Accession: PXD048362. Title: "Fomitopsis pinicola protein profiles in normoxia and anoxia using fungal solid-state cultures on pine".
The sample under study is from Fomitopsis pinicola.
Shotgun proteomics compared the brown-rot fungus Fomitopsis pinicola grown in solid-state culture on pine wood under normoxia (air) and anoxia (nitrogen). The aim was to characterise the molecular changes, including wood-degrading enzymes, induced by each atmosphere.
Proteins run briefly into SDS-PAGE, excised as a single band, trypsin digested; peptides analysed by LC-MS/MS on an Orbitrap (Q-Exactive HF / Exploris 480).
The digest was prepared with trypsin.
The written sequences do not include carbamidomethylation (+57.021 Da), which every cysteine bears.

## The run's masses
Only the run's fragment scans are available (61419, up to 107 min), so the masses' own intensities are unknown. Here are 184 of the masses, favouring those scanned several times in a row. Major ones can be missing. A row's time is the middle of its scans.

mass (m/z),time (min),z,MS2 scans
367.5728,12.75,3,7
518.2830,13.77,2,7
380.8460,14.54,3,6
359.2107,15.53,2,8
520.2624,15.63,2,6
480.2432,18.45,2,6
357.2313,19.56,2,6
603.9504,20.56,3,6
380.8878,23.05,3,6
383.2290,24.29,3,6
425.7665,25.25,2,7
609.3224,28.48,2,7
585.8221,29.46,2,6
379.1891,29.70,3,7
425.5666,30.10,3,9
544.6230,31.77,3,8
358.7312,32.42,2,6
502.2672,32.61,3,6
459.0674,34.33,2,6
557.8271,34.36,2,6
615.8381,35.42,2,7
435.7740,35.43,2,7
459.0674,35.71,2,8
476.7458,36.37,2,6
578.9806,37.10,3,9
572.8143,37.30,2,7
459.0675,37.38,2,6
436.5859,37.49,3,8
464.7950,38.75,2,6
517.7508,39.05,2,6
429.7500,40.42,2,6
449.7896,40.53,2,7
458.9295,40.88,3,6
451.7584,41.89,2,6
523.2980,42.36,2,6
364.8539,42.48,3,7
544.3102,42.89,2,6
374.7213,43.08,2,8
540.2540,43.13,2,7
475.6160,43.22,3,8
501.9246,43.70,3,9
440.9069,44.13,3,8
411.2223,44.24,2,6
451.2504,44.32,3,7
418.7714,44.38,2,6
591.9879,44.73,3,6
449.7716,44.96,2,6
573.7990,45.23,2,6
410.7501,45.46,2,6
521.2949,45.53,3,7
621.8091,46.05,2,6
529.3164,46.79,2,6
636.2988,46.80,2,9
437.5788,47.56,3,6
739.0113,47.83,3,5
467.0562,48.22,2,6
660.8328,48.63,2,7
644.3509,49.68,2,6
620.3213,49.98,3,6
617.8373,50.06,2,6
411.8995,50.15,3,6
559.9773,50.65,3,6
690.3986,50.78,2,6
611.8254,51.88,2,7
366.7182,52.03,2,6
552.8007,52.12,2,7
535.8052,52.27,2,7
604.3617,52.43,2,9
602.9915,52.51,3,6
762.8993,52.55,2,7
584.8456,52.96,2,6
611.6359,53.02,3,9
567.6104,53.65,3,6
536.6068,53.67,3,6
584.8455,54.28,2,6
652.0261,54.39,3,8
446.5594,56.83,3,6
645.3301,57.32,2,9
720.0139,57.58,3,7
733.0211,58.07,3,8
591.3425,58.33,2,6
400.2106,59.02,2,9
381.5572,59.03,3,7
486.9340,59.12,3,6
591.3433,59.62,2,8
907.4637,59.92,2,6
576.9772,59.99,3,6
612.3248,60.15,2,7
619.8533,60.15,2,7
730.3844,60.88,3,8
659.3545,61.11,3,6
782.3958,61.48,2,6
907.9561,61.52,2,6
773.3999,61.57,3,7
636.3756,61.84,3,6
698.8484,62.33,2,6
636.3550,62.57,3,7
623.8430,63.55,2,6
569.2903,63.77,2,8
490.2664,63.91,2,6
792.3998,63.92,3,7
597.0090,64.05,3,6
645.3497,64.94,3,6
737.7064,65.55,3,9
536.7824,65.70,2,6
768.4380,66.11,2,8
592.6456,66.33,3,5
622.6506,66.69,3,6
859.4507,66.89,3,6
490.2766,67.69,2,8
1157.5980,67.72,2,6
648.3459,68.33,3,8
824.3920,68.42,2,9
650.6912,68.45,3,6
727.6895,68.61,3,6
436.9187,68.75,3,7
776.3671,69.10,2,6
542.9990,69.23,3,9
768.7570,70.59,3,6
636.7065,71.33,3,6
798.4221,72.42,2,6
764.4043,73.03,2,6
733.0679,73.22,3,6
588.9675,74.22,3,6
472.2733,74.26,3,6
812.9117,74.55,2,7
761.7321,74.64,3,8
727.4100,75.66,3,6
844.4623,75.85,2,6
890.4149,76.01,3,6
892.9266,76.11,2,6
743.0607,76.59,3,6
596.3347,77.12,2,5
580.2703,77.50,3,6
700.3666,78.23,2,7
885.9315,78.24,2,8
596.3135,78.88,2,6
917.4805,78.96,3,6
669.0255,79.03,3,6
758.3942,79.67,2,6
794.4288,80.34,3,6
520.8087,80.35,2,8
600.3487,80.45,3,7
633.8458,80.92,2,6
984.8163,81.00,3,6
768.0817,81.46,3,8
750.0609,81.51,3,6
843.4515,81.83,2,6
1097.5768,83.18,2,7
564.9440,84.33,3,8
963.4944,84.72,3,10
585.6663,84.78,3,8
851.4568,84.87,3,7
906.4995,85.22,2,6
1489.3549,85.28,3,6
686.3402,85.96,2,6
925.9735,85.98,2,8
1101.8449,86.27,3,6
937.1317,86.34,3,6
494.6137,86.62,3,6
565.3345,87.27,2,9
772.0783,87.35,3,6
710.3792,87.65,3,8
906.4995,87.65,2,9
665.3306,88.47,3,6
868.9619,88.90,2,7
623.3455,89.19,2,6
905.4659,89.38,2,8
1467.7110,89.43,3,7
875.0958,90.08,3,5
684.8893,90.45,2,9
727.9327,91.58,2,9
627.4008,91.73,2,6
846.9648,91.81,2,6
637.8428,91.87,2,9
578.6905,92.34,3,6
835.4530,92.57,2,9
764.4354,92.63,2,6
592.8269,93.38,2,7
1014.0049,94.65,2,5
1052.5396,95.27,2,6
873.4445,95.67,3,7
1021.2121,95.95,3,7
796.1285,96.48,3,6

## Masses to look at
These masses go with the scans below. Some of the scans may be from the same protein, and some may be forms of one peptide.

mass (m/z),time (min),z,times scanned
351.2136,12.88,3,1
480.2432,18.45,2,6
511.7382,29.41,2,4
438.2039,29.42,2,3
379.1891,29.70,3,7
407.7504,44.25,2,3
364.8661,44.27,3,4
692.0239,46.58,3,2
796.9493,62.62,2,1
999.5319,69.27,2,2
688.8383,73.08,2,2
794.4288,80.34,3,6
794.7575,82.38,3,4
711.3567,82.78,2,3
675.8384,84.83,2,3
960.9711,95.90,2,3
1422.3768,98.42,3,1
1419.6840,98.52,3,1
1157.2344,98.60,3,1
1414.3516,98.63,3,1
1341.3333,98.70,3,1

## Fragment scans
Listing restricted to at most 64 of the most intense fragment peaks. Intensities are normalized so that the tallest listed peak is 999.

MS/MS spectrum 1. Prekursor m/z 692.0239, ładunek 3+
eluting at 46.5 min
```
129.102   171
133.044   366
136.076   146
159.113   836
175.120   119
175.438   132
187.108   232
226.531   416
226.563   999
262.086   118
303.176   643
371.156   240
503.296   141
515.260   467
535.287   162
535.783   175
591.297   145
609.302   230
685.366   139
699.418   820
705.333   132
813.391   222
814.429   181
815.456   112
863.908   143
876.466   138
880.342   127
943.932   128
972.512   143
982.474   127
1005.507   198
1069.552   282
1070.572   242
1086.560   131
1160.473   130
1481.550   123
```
Match: SPSHTVPGIEPSADPVLQSR (strong, 90%)
Source protein: Catalase (FOMPIDRAFT_1147363, S8E811, Fomitopsis schrenkii)
Fragment assignments: 175.12 -> y1; 371.16 -> internal PSAD; 503.30 -> y4; 535.29 -> y10++; 591.30 -> b6-H2O; 609.30 -> b6; 699.42 -> y6; 876.47 -> b9; 972.51 -> y9; 1005.51 -> b10

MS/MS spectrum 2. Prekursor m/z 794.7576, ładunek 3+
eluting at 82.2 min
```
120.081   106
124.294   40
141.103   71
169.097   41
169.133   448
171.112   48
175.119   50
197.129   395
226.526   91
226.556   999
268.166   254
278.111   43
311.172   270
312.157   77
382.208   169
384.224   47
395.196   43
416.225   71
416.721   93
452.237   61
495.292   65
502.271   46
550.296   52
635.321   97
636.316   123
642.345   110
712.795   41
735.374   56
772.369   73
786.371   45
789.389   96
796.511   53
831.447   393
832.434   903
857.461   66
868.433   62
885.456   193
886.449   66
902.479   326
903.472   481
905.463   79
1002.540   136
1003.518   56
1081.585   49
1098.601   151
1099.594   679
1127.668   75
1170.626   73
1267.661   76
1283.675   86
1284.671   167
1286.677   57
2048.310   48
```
Match: LGVNYNQLPVNAPVAPVAN[Deamidated]FQR (weak, 50%) / LGVNYNQLPVNAPVAPVANFQ[Deamidated]R (weak, 50%)
The doubt is over which residue is modified.
Source protein: Catalase (FOMPIDRAFT_1147363, S8E811, Fomitopsis schrenkii)
Fragment assignments (first sequence): 120.08 -> imm. F; 141.10 -> internal AP-CO; 169.10 -> internal AP; 169.13 -> internal PV-CO; 171.11 -> b2; 175.12 -> y1; 197.13 -> internal PV; 268.17 -> internal APV; 311.17 -> internal PVN; 382.21 -> internal PVNA; 384.22 -> b4; 416.72 -> y7++; 452.24 -> y8++; 550.30 -> y10++; 636.32 -> y5; 735.37 -> y6; 772.37 -> b7-NH3; 789.39 -> b7; 832.43 -> y7; 885.46 -> b8-NH3; 886.45 -> y8-NH3; 902.48 -> b8; 903.47 -> y8; 1002.54 -> y9; 1081.59 -> b10-NH3; 1098.60 -> b10; 1099.59 -> y10; 1170.63 -> y11; 1267.66 -> y12-NH3; 1283.68 -> b12; 1284.67 -> y12

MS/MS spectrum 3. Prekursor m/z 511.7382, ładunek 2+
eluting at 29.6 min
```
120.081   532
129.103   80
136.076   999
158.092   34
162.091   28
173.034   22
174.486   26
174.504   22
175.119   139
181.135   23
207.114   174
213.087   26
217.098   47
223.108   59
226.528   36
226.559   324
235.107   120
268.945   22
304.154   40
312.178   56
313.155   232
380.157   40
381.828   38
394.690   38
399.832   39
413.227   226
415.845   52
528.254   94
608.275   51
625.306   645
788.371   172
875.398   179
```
Match: FSYPDTHR (very strong, 99%)
Source protein: Catalase (FOMPIDRAFT_1147363, S8E811, Fomitopsis schrenkii)
Fragment assignments: 120.08 -> imm. F; 136.08 -> imm. Y; 158.09 -> y1-NH3; 175.12 -> y1; 207.11 -> a2; 213.09 -> internal PD; 217.10 -> b2-H2O; 235.11 -> b2; 304.15 -> y5-H2O++; 312.18 -> y2; 313.16 -> y5++; 380.16 -> b3-H2O; 394.69 -> y6++; 413.23 -> y3; 528.25 -> y4; 608.28 -> y5-NH3; 625.31 -> y5; 788.37 -> y6; 875.40 -> y7

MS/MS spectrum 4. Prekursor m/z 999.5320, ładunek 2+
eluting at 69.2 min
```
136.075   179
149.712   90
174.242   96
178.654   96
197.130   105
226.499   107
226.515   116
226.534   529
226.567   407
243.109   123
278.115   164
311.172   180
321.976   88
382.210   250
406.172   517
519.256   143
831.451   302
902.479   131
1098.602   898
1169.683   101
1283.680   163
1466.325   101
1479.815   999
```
Match: YNQLPVNAPVAPVANFQR (strong, 90%)
Source protein: Catalase (FOMPIDRAFT_1147363, S8E811, Fomitopsis schrenkii)
Fragment assignments: 136.08 -> imm. Y; 197.13 -> internal PV; 243.11 -> internal NQ; 278.12 -> b2; 311.17 -> internal PVN; 382.21 -> internal PVNA; 406.17 -> b3; 519.26 -> b4; 831.45 -> y7; 902.48 -> y8; 1098.60 -> y10; 1283.68 -> y12; 1479.82 -> y14

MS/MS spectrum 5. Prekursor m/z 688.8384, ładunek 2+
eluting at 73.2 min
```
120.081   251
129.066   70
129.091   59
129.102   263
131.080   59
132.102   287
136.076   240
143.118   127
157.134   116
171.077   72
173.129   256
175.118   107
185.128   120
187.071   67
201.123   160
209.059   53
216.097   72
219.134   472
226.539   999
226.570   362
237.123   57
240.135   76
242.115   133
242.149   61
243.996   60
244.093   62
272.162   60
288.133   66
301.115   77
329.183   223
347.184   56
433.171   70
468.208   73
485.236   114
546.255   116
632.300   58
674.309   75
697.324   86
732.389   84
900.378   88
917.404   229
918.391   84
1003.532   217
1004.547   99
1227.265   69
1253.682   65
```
Match: LAGENPDYGIQSL (very strong, 99%)
Source protein: Catalase (FOMPIDRAFT_1147363, S8E811, Fomitopsis schrenkii)
Fragment assignments: 132.10 -> y1; 136.08 -> imm. Y; 157.13 -> a2; 185.13 -> b2; 201.12 -> y2-H2O; 219.13 -> y2; 242.15 -> b3; 301.12 -> internal GEN; 329.18 -> y3-H2O; 433.17 -> internal PDYG; 468.21 -> b5-NH3; 485.24 -> b5; 546.26 -> internal PDYGI; 674.31 -> internal PDYGIQ; 697.32 -> b7; 900.38 -> b9-NH3; 917.40 -> b9

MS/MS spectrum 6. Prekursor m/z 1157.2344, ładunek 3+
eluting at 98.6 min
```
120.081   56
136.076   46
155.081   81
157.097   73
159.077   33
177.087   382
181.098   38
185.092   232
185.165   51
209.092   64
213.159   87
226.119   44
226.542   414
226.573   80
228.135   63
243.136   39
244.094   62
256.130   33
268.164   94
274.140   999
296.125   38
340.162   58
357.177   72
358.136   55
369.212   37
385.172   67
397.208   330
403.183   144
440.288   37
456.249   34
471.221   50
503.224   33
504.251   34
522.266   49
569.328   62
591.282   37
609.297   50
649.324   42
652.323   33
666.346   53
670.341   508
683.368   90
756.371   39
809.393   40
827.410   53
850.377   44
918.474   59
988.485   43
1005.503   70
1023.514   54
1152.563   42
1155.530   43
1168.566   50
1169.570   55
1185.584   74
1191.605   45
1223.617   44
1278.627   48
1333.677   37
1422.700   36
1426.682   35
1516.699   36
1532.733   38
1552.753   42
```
Match: LVLNENPQNYFAEIEQAAFSPSHTVPGIEPSA (strong, 90%)
Source protein: Catalase (FOMPIDRAFT_1147363, S8E811, Fomitopsis schrenkii)
Fragment assignments: 120.08 -> imm. F; 136.08 -> imm. Y; 155.08 -> internal PG; 157.10 -> internal SP-CO; 159.08 -> y2-H2O; 177.09 -> y2; 185.09 -> internal SP; 185.17 -> a2; 213.16 -> b2; 226.12 -> internal PQ; 228.14 -> internal LN; 243.14 -> internal EI; 244.09 -> internal NE; 256.13 -> y3-H2O; 268.16 -> internal PGI; 274.14 -> y3; 340.16 -> internal NPQ; 357.18 -> internal LNE; 358.14 -> internal NEN; 385.17 -> y4-H2O; 397.21 -> internal PGIE; 403.18 -> y4; 440.29 -> b4; 471.22 -> internal LNEN; 503.22 -> internal PQNY; 522.27 -> internal PSHTV; 569.33 -> b5; 652.32 -> y7-H2O; 666.35 -> b6-NH3; 670.34 -> y7; 683.37 -> b6; 1005.50 -> b9-NH3; 1168.57 -> b10-NH3; 1169.57 -> b10-NH3 13C; 1185.58 -> b10; 1191.61 -> y12; 1278.63 -> y13; 1532.73 -> b13

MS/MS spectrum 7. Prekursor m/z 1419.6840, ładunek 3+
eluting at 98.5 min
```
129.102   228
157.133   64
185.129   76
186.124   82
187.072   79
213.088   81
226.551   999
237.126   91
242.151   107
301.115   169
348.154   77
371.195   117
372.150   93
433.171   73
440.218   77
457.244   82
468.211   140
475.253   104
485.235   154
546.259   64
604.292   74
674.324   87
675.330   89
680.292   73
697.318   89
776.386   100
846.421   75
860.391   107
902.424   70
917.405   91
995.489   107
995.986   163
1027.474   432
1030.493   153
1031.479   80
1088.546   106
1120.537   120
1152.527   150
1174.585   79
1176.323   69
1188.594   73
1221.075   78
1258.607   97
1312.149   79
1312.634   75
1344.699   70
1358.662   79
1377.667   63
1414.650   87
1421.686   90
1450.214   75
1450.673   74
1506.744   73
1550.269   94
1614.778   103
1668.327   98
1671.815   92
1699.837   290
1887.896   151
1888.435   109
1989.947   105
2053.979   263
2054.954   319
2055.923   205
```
Compared with scan 5, the neutral mass is about 2880.37 Da heavier. The peaks in common include that scan's b2, b3, b5, b7 and b9.
Match: LAGENPDYGIQSLFEAIEAGKPPSWTAYVQTM[Oxidation]TAEQAEK (very strong, 99%)
Source protein: Catalase (FOMPIDRAFT_1147363, S8E811, Fomitopsis schrenkii)
Fragment assignments: 129.10 -> y1-H2O; 157.13 -> a2; 185.13 -> b2; 242.15 -> b3; 301.12 -> internal GEN; 348.15 -> internal FEA; 371.20 -> b4; 372.15 -> internal AGEN; 433.17 -> internal PDYG; 457.24 -> y4-H2O; 468.21 -> b5-NH3; 475.25 -> y4; 485.24 -> b5; 546.26 -> internal PDYGI; 604.29 -> y5; 675.33 -> y6; 680.29 -> b7-NH3; 697.32 -> b7; 776.39 -> y7; 860.39 -> b8; 917.41 -> b9; 995.49 -> y18-CH4SO++; 995.99 -> y18-CH4SO++ 13C; 1027.47 -> y18++; 1030.49 -> b10; 1152.53 -> y10; 1312.15 -> y24++; 1358.66 -> b13; 1377.67 -> b26-H2O++; 1414.65 -> y12; 1450.21 -> y26++; 1506.74 -> y27++; 1550.27 -> y28++; 2053.98 -> y18

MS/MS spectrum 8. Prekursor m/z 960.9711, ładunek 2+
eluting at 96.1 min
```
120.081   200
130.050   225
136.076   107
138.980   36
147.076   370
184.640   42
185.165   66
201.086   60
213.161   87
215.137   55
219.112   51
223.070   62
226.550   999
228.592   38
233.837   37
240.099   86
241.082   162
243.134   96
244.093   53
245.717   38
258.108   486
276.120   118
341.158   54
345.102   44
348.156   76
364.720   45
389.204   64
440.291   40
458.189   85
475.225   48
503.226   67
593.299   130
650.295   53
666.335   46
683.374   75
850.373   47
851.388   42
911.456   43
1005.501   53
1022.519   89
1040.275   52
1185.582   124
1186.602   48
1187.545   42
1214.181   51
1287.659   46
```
Compared with scan 6, the neutral mass is about 1548.75 Da lighter. The peaks in common include scan 6's b2, b4, b6 and b10.
Match: LVLNENPQNYFAEIEQ (very strong, 99%)
Source protein: Catalase (FOMPIDRAFT_1147363, S8E811, Fomitopsis schrenkii)
Fragment assignments: 120.08 -> imm. F; 130.05 -> y1-NH3; 136.08 -> imm. Y; 147.08 -> y1; 185.17 -> a2; 201.09 -> internal AE; 213.16 -> b2; 215.14 -> internal EI-CO; 219.11 -> internal FA; 243.13 -> internal EI; 244.09 -> internal NE; 258.11 -> y2-H2O; 276.12 -> y2; 348.16 -> internal FAE; 389.20 -> y3; 440.29 -> b4; 503.23 -> internal PQNY; 650.30 -> internal PQNYF; 666.34 -> b6-NH3; 683.37 -> b6; 1005.50 -> b9-NH3; 1022.52 -> b9; 1185.58 -> b10

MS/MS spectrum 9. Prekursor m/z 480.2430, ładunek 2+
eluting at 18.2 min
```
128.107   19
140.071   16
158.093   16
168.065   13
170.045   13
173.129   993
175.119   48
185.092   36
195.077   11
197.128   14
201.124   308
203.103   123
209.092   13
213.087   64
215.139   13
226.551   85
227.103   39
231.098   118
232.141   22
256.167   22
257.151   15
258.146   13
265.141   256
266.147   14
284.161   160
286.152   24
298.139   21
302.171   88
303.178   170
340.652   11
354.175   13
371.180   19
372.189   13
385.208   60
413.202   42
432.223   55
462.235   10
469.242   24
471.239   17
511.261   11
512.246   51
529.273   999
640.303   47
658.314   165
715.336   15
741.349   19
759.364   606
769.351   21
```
Match: SLTEPEAGR (very strong, 99%)
Source protein: Catalase (FOMPIDRAFT_1147363, S8E811, Fomitopsis schrenkii)
Fragment assignments: 158.09 -> y1-NH3; 173.13 -> a2; 175.12 -> y1; 197.13 -> internal LT-H2O; 201.12 -> b2; 203.10 -> internal TE-CO; 209.09 -> internal EP-H2O; 213.09 -> internal TE-H2O; 215.14 -> internal LT; 227.10 -> internal EP; 231.10 -> internal TE; 232.14 -> y2; 265.14 -> y5++; 284.16 -> b3-H2O; 286.15 -> y3-NH3; 298.14 -> internal PEA; 302.17 -> b3; 303.18 -> y3; 371.18 -> y7-H2O++; 413.20 -> b4-H2O; 432.22 -> y4; 471.24 -> p-H2O++; 511.26 -> y5-H2O; 512.25 -> y5-NH3; 529.27 -> y5; 640.30 -> y6-H2O; 658.31 -> y6; 741.35 -> y7-H2O; 759.36 -> y7

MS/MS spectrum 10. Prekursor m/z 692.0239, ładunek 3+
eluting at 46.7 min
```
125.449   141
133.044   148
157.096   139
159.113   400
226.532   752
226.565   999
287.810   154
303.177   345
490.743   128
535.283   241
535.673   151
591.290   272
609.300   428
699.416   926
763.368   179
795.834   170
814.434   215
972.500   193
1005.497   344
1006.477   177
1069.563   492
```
Same precursor as scan 1 and at about the same time. The peaks in common include that scan's b6, b10, y6, y9 and y10++.
Match: SPSHTVPGIEPSADPVLQSR (strong, 90%)
Source protein: Catalase (FOMPIDRAFT_1147363, S8E811, Fomitopsis schrenkii)
Fragment assignments: 157.10 -> a2; 535.28 -> y10++; 591.29 -> b6-H2O; 609.30 -> b6; 699.42 -> y6; 763.37 -> b8; 814.43 -> y7; 972.50 -> y9; 1005.50 -> b10; 1069.56 -> y10

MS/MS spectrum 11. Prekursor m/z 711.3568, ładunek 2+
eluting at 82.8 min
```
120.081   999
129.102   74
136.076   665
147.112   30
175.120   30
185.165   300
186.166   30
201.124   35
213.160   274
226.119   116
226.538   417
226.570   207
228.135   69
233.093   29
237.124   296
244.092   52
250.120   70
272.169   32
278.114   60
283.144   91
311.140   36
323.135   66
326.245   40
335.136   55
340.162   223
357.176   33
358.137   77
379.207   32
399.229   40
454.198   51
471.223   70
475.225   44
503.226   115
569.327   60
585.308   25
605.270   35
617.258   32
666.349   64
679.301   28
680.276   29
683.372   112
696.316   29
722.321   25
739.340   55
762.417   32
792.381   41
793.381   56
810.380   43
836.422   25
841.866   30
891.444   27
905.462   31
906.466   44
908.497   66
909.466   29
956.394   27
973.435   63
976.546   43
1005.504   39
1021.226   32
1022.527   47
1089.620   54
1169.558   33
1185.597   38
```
Relative to scan 8, this peptide measures about 499.23 Da lighter. Recurring here: that scan's b2, b6, b9 and b10.
Match: LVLNENPQNYFA (very strong, 99%)
Source protein: Catalase (FOMPIDRAFT_1147363, S8E811, Fomitopsis schrenkii)
Fragment assignments: 120.08 -> imm. F; 136.08 -> imm. Y; 185.17 -> a2; 186.17 -> a2 13C; 213.16 -> b2; 226.12 -> internal PQ; 228.14 -> internal LN; 237.12 -> y2; 244.09 -> internal NE; 250.12 -> internal NY-CO; 278.11 -> internal NY; 283.14 -> internal YF-CO; 311.14 -> internal YF; 326.25 -> b3; 340.16 -> internal NPQ; 357.18 -> internal LNE; 358.14 -> internal NEN; 471.22 -> internal LNEN; 503.23 -> internal PQNY; 569.33 -> b5; 666.35 -> b6-NH3; 683.37 -> b6; 722.32 -> y6-NH3; 739.34 -> y6; 762.42 -> b7-H2O; 908.50 -> b8; 1005.50 -> b9-NH3; 1022.53 -> b9; 1185.60 -> b10

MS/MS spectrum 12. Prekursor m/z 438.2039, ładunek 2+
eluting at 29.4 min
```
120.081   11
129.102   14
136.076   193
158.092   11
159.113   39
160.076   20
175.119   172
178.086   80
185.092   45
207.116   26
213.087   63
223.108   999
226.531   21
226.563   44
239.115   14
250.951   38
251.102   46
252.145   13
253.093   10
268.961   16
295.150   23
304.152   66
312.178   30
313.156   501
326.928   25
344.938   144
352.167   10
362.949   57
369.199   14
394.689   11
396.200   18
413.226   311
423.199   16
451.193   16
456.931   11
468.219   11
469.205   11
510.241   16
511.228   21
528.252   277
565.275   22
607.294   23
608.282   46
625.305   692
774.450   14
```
Against scan 3, this peptide measures about 147.07 Da lighter. Shared peaks include that scan's y1, y2, y3, y4, y5, y5++ and y6++.
Match: SYPDTHR (very strong, 99%)
Source protein: Catalase (FOMPIDRAFT_1147363, S8E811, Fomitopsis schrenkii)
Fragment assignments: 136.08 -> imm. Y; 158.09 -> y1-NH3; 175.12 -> y1; 185.09 -> internal PD-CO; 213.09 -> internal PD; 223.11 -> a2; 239.12 -> internal TH; 251.10 -> b2; 295.15 -> y2-NH3; 304.15 -> y5-H2O++; 312.18 -> y2; 313.16 -> y5++; 394.69 -> y6++; 396.20 -> y3-NH3; 413.23 -> y3; 451.19 -> internal PDTH; 510.24 -> y4-H2O; 511.23 -> y4-NH3; 528.25 -> y4; 607.29 -> y5-H2O; 608.28 -> y5-NH3; 625.31 -> y5

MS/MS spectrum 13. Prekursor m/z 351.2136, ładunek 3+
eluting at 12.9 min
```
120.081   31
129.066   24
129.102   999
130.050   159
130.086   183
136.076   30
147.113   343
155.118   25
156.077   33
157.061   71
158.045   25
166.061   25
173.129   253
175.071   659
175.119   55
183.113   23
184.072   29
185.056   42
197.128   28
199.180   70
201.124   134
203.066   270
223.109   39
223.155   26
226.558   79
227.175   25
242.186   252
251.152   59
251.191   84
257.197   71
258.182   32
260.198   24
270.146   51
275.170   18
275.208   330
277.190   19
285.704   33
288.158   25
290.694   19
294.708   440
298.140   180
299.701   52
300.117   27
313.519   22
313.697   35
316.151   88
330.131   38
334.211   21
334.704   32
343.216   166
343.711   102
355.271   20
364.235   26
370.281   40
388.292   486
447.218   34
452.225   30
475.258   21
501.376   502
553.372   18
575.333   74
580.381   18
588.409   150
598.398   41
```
Match: IHLIKDGGAK (weak, 55%) / none of these (weak, 45%)
Source protein: Catalase (FOMPIDRAFT_1147363, S8E811, Fomitopsis schrenkii), if the peptide is right
Fragment assignments: 129.10 -> y1-H2O; 130.09 -> y1-NH3; 147.11 -> y1; 201.12 -> y2-NH3; 223.16 -> a2; 251.15 -> b2; 275.17 -> y3; 288.16 -> y6++; 313.52 -> y9+++; 364.24 -> b3; 447.22 -> y5

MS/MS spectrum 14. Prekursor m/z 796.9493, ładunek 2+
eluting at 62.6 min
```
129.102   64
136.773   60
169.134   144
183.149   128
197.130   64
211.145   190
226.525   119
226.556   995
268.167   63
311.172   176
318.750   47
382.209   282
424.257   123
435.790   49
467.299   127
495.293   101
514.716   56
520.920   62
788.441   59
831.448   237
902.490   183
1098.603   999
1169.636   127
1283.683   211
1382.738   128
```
Against scan 4, this peptide measures about 405.17 Da lighter. Shared peaks include that scan's y7, y8, y10 and y12.
Match: LPVNAPVAPVANFQR (strong, 90%)
Source protein: Catalase (FOMPIDRAFT_1147363, S8E811, Fomitopsis schrenkii)
Fragment assignments: 169.13 -> internal PV-CO; 183.15 -> a2; 197.13 -> internal PV; 211.15 -> b2; 268.17 -> internal APV; 311.17 -> internal PVN; 382.21 -> internal PVNA; 424.26 -> b4; 467.30 -> a5; 495.29 -> b5; 788.44 -> p-NH3++; 831.45 -> y7; 902.49 -> y8; 1098.60 -> y10; 1169.64 -> y11; 1283.68 -> y12; 1382.74 -> y13

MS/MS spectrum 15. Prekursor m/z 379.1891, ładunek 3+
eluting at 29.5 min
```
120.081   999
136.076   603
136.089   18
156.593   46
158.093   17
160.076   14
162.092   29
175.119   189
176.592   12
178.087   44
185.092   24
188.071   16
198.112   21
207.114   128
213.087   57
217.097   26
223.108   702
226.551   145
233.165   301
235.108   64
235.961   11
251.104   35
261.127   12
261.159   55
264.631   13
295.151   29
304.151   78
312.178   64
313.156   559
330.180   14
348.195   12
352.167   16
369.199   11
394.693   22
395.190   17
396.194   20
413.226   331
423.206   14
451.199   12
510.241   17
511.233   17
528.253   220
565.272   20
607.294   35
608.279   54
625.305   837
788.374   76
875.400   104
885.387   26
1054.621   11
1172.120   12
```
Against scan 3, the neutral mass is about 113.08 Da heavier. Shared peaks include that scan's y2, y3, y4, y5, y5++, y6, y6++ and y7. Moved by the same mass: that scan's b2 to 348.20 (b3 here).
Match: LFSYPDTHR (very strong, 99%)
Source protein: Catalase (FOMPIDRAFT_1147363, S8E811, Fomitopsis schrenkii)
Fragment assignments: 120.08 -> imm. F; 136.08 -> imm. Y; 156.59 -> y2++; 158.09 -> y1-NH3; 175.12 -> y1; 185.09 -> internal PD-CO; 198.11 -> y3-H2O++; 207.11 -> y3++; 213.09 -> internal PD; 217.10 -> internal FS-H2O; 223.11 -> internal SY-CO; 233.17 -> a2; 235.11 -> internal FS; 251.10 -> internal SY; 261.16 -> b2; 264.63 -> y4++; 295.15 -> y2-NH3; 304.15 -> y5-H2O++; 312.18 -> y2; 313.16 -> y5++; 330.18 -> b3-H2O; 348.20 -> b3; 394.69 -> y6++; 396.19 -> y3-NH3; 413.23 -> y3; 510.24 -> y4-H2O; 511.23 -> y4-NH3; 528.25 -> y4; 607.29 -> y5-H2O; 608.28 -> y5-NH3; 625.31 -> y5; 788.37 -> y6; 875.40 -> y7

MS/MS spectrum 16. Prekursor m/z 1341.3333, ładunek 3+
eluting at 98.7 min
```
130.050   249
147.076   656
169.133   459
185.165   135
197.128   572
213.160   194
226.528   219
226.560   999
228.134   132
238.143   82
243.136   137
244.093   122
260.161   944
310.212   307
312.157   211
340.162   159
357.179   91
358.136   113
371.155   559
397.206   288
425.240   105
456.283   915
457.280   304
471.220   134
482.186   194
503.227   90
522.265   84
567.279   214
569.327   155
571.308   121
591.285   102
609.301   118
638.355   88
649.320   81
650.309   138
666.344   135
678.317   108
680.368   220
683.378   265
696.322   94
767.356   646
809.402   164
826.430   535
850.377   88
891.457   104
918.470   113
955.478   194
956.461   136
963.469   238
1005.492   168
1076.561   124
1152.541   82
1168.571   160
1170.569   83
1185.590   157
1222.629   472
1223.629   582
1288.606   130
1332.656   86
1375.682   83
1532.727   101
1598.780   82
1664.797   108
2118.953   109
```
Against scan 6, the neutral mass is about 552.30 Da heavier. Shared peaks include that scan's b2, b5, b6, b10 and b13. Moved by the same mass: that scan's y3 to 826.43 (y8 here), y4 to 955.48 (y9 here), y7 to 1222.63 (y12 here).
Match: LVLNENPQNYFAEIEQAAFSPSHTVPGIEPSADPVLQ (strong, 90%)
Source protein: Catalase (FOMPIDRAFT_1147363, S8E811, Fomitopsis schrenkii)
Fragment assignments: 130.05 -> y1-NH3; 147.08 -> y1; 169.13 -> internal VP-CO; 185.17 -> a2; 197.13 -> internal VP; 213.16 -> b2; 228.13 -> internal LN; 243.14 -> y2-NH3; 244.09 -> internal NE; 260.16 -> y2; 310.21 -> internal PVL; 312.16 -> internal DPV; 340.16 -> internal NPQ; 357.18 -> internal LNE; 358.14 -> internal NEN; 371.16 -> internal PSAD; 397.21 -> internal PGIE; 425.24 -> internal DPVL; 456.28 -> y4; 471.22 -> internal LNEN; 503.23 -> internal PQNY; 522.27 -> internal PSHTV; 567.28 -> internal PSADPV; 569.33 -> b5; 571.31 -> y5; 666.34 -> b6-NH3; 683.38 -> b6; 809.40 -> y8-NH3; 826.43 -> y8; 891.46 -> b8-NH3; 955.48 -> y9; 1005.49 -> b9-NH3; 1168.57 -> b10-NH3; 1185.59 -> b10; 1222.63 -> y12; 1223.63 -> y12 13C; 1332.66 -> b11; 1532.73 -> b13; 1598.78 -> b29++

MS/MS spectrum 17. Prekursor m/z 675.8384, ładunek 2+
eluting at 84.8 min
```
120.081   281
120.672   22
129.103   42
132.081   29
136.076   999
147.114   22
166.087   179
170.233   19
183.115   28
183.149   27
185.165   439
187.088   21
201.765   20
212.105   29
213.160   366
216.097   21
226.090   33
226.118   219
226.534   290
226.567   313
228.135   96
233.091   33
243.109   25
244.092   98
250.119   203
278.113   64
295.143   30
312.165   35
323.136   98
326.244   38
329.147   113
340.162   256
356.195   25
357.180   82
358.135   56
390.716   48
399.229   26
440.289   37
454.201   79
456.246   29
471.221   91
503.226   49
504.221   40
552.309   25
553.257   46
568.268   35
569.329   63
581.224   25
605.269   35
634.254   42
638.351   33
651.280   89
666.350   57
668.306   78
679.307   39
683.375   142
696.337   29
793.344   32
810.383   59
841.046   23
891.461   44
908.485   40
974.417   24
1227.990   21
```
Relative to scan 11, the neutral mass is about 71.04 Da lighter. Recurring here: that scan's b2, b3, b5, b6 and b8. Moved by the same mass: that scan's y2 to 166.09 (y1 here), y6 to 668.31 (y5 here).
Match: LVLNENPQNYF (very strong, 99%)
Source protein: Catalase (FOMPIDRAFT_1147363, S8E811, Fomitopsis schrenkii)
Fragment assignments: 120.08 -> imm. F; 136.08 -> imm. Y; 166.09 -> y1; 185.17 -> a2; 212.11 -> internal NP; 213.16 -> b2; 216.10 -> internal NE-CO; 226.12 -> internal PQ; 228.14 -> internal LN; 243.11 -> internal QN; 244.09 -> internal NE; 250.12 -> internal NY-CO; 278.11 -> internal NY; 326.24 -> b3; 329.15 -> y2; 340.16 -> internal NPQ; 357.18 -> internal LNE; 358.14 -> internal NEN; 440.29 -> b4; 456.25 -> internal VLNE; 471.22 -> internal LNEN; 503.23 -> internal PQNY; 552.31 -> b5-NH3; 569.33 -> b5; 651.28 -> y5-NH3; 666.35 -> b6-NH3; 668.31 -> y5; 683.38 -> b6; 891.46 -> b8-NH3; 908.49 -> b8

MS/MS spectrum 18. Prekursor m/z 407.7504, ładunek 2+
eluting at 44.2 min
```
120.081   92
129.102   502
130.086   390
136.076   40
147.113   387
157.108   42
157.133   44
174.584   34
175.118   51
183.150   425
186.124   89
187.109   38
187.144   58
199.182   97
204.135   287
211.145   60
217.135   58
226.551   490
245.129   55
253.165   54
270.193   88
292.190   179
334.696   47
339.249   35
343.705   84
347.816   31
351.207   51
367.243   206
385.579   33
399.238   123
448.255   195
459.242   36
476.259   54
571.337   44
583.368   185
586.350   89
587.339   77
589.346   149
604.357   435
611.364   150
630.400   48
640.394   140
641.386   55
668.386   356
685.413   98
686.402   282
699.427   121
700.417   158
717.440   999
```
Match: PLRPFGK (very strong, 99%)
Source protein: Catalase (FOMPIDRAFT_1147363, S8E811, Fomitopsis schrenkii)
Fragment assignments: 120.08 -> imm. F; 129.10 -> y1-H2O; 130.09 -> y1-NH3; 147.11 -> y1; 183.15 -> a2; 186.12 -> y2-H2O; 187.11 -> y2-NH3; 204.14 -> y2; 211.15 -> b2; 217.14 -> internal PF-CO; 245.13 -> internal PF; 270.19 -> internal LR; 334.70 -> b6++; 339.25 -> a3; 351.21 -> y3; 367.24 -> b3; 399.24 -> p-NH3++; 448.26 -> y4; 583.37 -> a5; 587.34 -> y5-NH3; 604.36 -> y5; 611.36 -> b5; 640.39 -> a6; 668.39 -> b6; 700.42 -> y6-NH3; 717.44 -> y6

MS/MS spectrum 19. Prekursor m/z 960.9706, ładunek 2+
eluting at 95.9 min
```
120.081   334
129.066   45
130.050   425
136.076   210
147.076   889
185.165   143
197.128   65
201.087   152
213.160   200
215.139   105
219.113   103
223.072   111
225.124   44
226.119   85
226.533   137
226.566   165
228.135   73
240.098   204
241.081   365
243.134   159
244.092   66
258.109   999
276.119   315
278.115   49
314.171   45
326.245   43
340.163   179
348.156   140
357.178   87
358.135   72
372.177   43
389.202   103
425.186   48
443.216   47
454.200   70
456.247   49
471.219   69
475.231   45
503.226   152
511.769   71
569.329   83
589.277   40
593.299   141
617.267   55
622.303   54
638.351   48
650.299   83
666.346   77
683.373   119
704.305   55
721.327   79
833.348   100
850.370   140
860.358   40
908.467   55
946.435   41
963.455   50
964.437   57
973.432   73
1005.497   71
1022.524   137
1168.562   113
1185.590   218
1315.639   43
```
Same precursor as scan 8 and at about the same time. Shared peaks include that scan's b2, b6, b9, b10, y1, y2 and y3.
Match: LVLNENPQNYFAEIEQ (very strong, 99%)
Source protein: Catalase (FOMPIDRAFT_1147363, S8E811, Fomitopsis schrenkii)
Fragment assignments: 120.08 -> imm. F; 129.07 -> y1-H2O; 130.05 -> y1-NH3; 136.08 -> imm. Y; 147.08 -> y1; 185.17 -> a2; 201.09 -> internal AE; 213.16 -> b2; 215.14 -> internal EI-CO; 219.11 -> internal FA; 225.12 -> internal EI-H2O; 226.12 -> internal PQ; 228.14 -> internal LN; 243.13 -> internal EI; 244.09 -> internal NE; 258.11 -> y2-H2O; 276.12 -> y2; 278.12 -> internal NY; 314.17 -> internal AEI; 326.25 -> b3; 340.16 -> internal NPQ; 348.16 -> internal FAE; 357.18 -> internal LNE; 358.14 -> internal NEN; 372.18 -> y3-NH3; 389.20 -> y3; 425.19 -> internal NYF; 443.22 -> internal AEIE; 456.25 -> internal VLNE; 471.22 -> internal LNEN; 503.23 -> internal PQNY; 569.33 -> b5; 589.28 -> y5; 666.35 -> b6-NH3; 683.37 -> b6; 721.33 -> internal PQNYFA; 1005.50 -> b9-NH3; 1022.52 -> b9; 1168.56 -> b10-NH3; 1185.59 -> b10; 1315.64 -> b11-NH3

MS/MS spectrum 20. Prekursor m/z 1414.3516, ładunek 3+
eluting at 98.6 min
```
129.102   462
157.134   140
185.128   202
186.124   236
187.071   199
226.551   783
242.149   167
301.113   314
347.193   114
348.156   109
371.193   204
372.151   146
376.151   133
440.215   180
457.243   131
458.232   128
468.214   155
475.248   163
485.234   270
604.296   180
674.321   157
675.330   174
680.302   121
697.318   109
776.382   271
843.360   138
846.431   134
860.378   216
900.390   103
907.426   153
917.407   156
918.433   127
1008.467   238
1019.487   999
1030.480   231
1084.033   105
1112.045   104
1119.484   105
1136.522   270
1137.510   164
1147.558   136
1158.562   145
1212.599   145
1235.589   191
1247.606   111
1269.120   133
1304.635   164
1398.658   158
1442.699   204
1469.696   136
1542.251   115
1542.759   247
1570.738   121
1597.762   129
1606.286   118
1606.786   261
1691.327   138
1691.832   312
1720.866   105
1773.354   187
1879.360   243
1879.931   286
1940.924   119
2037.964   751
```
Relative to scan 7, the neutral mass is about 16.00 Da lighter. Recurring here: that scan's b7, b8, b9, b10, y4, y5, y6 and y7. Shifted by that mass, divided by the ion's charge: scan 7's y10 to 1136.52, y12 to 1398.66, y18 to 2037.96, y18++ to 1019.49, y28++ to 1542.25.
Match: LAGENPDYGIQSLFEAIEAGKPPSWTAYVQTMTAEQAEK (very strong, 99%)
Source protein: Catalase (FOMPIDRAFT_1147363, S8E811, Fomitopsis schrenkii)
Fragment assignments: 129.10 -> y1-H2O; 157.13 -> a2; 185.13 -> b2; 186.12 -> internal GK; 187.07 -> internal GE; 242.15 -> b3; 301.11 -> internal GEN; 347.19 -> y3; 348.16 -> internal FEA; 371.19 -> b4; 372.15 -> internal AGEN; 376.15 -> internal PDY; 457.24 -> y4-H2O; 458.23 -> y4-NH3; 468.21 -> b5-NH3; 475.25 -> y4; 485.23 -> b5; 604.30 -> y5; 675.33 -> y6; 680.30 -> b7-NH3; 697.32 -> b7; 776.38 -> y7; 843.36 -> b8-NH3; 860.38 -> b8; 900.39 -> b9-NH3; 907.43 -> y8; 917.41 -> b9; 1008.47 -> y9; 1019.49 -> y18++; 1030.48 -> b10; 1112.05 -> y20++; 1119.48 -> y10-NH3; 1136.52 -> y10; 1147.56 -> y21++; 1158.56 -> b11; 1235.59 -> y11; 1398.66 -> y12; 1469.70 -> y13; 1542.25 -> y28++; 1542.76 -> y28++ 13C; 1570.74 -> y14; 1597.76 -> y29-NH3++; 1606.29 -> y29++; 1606.79 -> y29++ 13C; 1691.33 -> y31++; 1691.83 -> y31++ 13C; 1940.92 -> y17; 2037.96 -> y18

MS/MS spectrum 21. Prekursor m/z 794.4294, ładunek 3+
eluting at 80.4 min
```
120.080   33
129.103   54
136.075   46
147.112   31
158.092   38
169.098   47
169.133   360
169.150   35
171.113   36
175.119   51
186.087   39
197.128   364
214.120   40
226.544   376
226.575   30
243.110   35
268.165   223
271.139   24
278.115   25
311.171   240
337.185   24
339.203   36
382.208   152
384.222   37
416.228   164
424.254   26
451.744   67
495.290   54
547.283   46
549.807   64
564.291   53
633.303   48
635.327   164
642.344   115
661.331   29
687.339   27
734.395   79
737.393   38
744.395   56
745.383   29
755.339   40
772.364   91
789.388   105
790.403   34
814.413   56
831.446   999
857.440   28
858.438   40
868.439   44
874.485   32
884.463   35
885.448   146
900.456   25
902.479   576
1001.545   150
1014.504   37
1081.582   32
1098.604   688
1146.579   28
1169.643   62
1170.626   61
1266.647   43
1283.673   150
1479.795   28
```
Against scan 4, the neutral mass is about 383.22 Da heavier. The peaks in common include that scan's y7. Shifted by that mass: scan 4's b2 to 661.33 (b6 here), b3 to 789.39 (b7 here), b4 to 902.48 (b8 here).
Match: LGVNYNQLPVNAPVAPVANFQR (very strong, 99%)
Source protein: Catalase (FOMPIDRAFT_1147363, S8E811, Fomitopsis schrenkii)
Fragment assignments: 120.08 -> imm. F; 136.08 -> imm. Y; 158.09 -> y1-NH3; 169.10 -> internal AP; 169.13 -> internal PV-CO; 171.11 -> b2; 175.12 -> y1; 186.09 -> internal NA; 197.13 -> internal PV; 214.12 -> internal VN; 243.11 -> internal NQ; 268.17 -> internal APV; 271.14 -> internal GVN; 278.12 -> internal NY; 311.17 -> internal PVN; 339.20 -> internal QLP; 382.21 -> internal PVNA; 384.22 -> b4; 416.23 -> y7++; 424.25 -> internal LPVN; 451.74 -> y8++; 547.28 -> b5; 549.81 -> y10++; 564.29 -> y4; 635.33 -> y5; 642.34 -> y12++; 661.33 -> b6; 734.40 -> y6; 772.36 -> b7-NH3; 789.39 -> b7; 814.41 -> y7-NH3; 831.45 -> y7; 884.46 -> b8-H2O; 885.45 -> b8-NH3; 902.48 -> b8; 1001.55 -> y9; 1098.60 -> b10; 1169.64 -> y11; 1266.65 -> b12-NH3; 1283.67 -> b12; 1479.80 -> b14

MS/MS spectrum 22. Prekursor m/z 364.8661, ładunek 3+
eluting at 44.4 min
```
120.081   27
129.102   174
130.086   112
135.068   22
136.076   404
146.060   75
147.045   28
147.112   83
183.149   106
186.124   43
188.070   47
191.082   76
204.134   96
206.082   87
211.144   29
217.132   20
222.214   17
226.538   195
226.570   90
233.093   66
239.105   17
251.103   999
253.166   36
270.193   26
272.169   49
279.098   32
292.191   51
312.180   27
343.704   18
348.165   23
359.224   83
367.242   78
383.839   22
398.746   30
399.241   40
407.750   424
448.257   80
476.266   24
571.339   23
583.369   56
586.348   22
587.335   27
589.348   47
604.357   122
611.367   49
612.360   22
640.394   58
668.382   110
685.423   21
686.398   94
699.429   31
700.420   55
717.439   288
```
Compared with scan 18, this peptide measures about 278.09 Da heavier. The peaks in common include scan 18's y1, y2, y4, y5 and y6.
Match: DYPLRPFGK (very strong, 99%)
Source protein: Catalase (FOMPIDRAFT_1147363, S8E811, Fomitopsis schrenkii)
Fragment assignments: 120.08 -> imm. F; 129.10 -> y1-H2O; 130.09 -> y1-NH3; 136.08 -> imm. Y; 147.11 -> y1; 183.15 -> internal PL-CO; 186.12 -> y2-H2O; 204.13 -> y2; 211.14 -> internal PL; 251.10 -> a2; 270.19 -> internal LR; 272.17 -> y7+++; 279.10 -> b2; 359.22 -> y6++; 367.24 -> internal PLR; 399.24 -> y7-NH3++; 407.75 -> y7++; 448.26 -> y4; 587.34 -> y5-NH3; 604.36 -> y5; 611.37 -> internal PLRPF; 700.42 -> y6-NH3; 717.44 -> y6

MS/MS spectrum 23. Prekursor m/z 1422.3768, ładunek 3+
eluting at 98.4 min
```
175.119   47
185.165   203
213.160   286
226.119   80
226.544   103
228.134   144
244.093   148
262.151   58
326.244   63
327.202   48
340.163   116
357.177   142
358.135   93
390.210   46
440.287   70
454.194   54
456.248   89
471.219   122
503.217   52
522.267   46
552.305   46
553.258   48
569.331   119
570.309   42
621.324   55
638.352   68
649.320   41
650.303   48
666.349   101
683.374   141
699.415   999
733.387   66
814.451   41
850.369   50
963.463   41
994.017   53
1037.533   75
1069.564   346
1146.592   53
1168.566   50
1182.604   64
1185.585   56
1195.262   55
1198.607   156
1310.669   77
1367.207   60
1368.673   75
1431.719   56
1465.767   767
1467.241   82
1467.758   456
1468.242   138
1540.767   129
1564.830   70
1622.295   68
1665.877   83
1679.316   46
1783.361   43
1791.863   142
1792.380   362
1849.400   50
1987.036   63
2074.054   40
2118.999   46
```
Against scan 16, the neutral mass is about 243.13 Da heavier. The peaks in common include scan 16's b2, b5, b6 and b10. Moved by the same mass: that scan's y1 to 390.21 (y3 here), y4 to 699.42 (y6 here), y5 to 814.45 (y7 here), y8 to 1069.56 (y10 here), y9 to 1198.61 (y11 here).
Match: LVLNENPQNYFAEIEQAAFSPSHTVPGIEPSADPVLQSR (very strong, 99%)
Source protein: Catalase (FOMPIDRAFT_1147363, S8E811, Fomitopsis schrenkii)
Fragment assignments: 175.12 -> y1; 185.17 -> a2; 213.16 -> b2; 226.12 -> internal PQ; 228.13 -> internal LN; 244.09 -> internal NE; 262.15 -> y2; 326.24 -> b3; 327.20 -> internal VLN; 340.16 -> internal NPQ; 357.18 -> internal LNE; 358.14 -> internal NEN; 390.21 -> y3; 440.29 -> b4; 456.25 -> internal VLNE; 471.22 -> internal LNEN; 522.27 -> internal PSHTV; 552.31 -> b5-NH3; 569.33 -> b5; 666.35 -> b6-NH3; 683.37 -> b6; 699.42 -> y6; 733.39 -> y14++; 814.45 -> y7; 994.02 -> y19++; 1037.53 -> y20++; 1069.56 -> y10; 1146.59 -> y22++; 1168.57 -> b10-NH3; 1185.59 -> b10; 1198.61 -> y11; 1310.67 -> y25++; 1367.21 -> y26++; 1431.72 -> y27++; 1465.77 -> y14; 1467.24 -> y28++; 1540.77 -> y29++; 1564.83 -> y15; 1622.30 -> y30++; 1665.88 -> y16; 1679.32 -> y31++; 1783.36 -> y33-NH3++; 1791.86 -> y33++; 1987.04 -> y19; 2074.05 -> y20

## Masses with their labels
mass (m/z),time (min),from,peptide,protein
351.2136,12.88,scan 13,IHLIKDGGAK (uncertain),"Catalase (S8E811), if the peptide is right"
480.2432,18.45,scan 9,SLTEPEAGR,Catalase (S8E811)
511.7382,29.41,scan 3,FSYPDTHR,Catalase (S8E811)
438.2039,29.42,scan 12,SYPDTHR,Catalase (S8E811)
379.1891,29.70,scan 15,LFSYPDTHR,Catalase (S8E811)
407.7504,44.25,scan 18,PLRPFGK,Catalase (S8E811)
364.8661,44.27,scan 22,DYPLRPFGK,Catalase (S8E811)
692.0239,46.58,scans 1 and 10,SPSHTVPGIEPSADPVLQSR,Catalase (S8E811)
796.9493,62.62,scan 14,LPVNAPVAPVANFQR,Catalase (S8E811)
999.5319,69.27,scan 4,YNQLPVNAPVAPVANFQR,Catalase (S8E811)
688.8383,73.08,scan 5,LAGENPDYGIQSL,Catalase (S8E811)
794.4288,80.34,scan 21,LGVNYNQLPVNAPVAPVANFQR,Catalase (S8E811)
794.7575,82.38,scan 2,LGVNYNQLPVNAPVAPVAN[Deamidated]FQR (site uncertain),Catalase (S8E811)
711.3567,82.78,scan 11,LVLNENPQNYFA,Catalase (S8E811)
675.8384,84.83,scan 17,LVLNENPQNYF,Catalase (S8E811)
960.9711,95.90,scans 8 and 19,LVLNENPQNYFAEIEQ,Catalase (S8E811)
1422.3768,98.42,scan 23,LVLNENPQNYFAEIEQAAFSPSHTVPGIEPSADPVLQSR,Catalase (S8E811)
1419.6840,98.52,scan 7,LAGENPDYGIQSLFEAIEAGKPPSWTAYVQTM[Oxidation]TAEQAEK,Catalase (S8E811)
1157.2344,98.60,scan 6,LVLNENPQNYFAEIEQAAFSPSHTVPGIEPSA,Catalase (S8E811)
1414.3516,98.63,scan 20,LAGENPDYGIQSLFEAIEAGKPPSWTAYVQTMTAEQAEK,Catalase (S8E811)
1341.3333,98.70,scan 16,LVLNENPQNYFAEIEQAAFSPSHTVPGIEPSADPVLQ,Catalase (S8E811)

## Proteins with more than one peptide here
- Scans 1, 2, 3, 4, 5, 6, 7, 8, 9, 10, 11, 12, 14, 15, 16, 17, 18, 19, 20, 21, 22 and 23: 18 peptides of Catalase (FOMPIDRAFT_1147363, S8E811, Fomitopsis schrenkii). These scans cover residues 232-279, 295-351 and 354-375 of its 512 residues. Scan 13 may belong here too.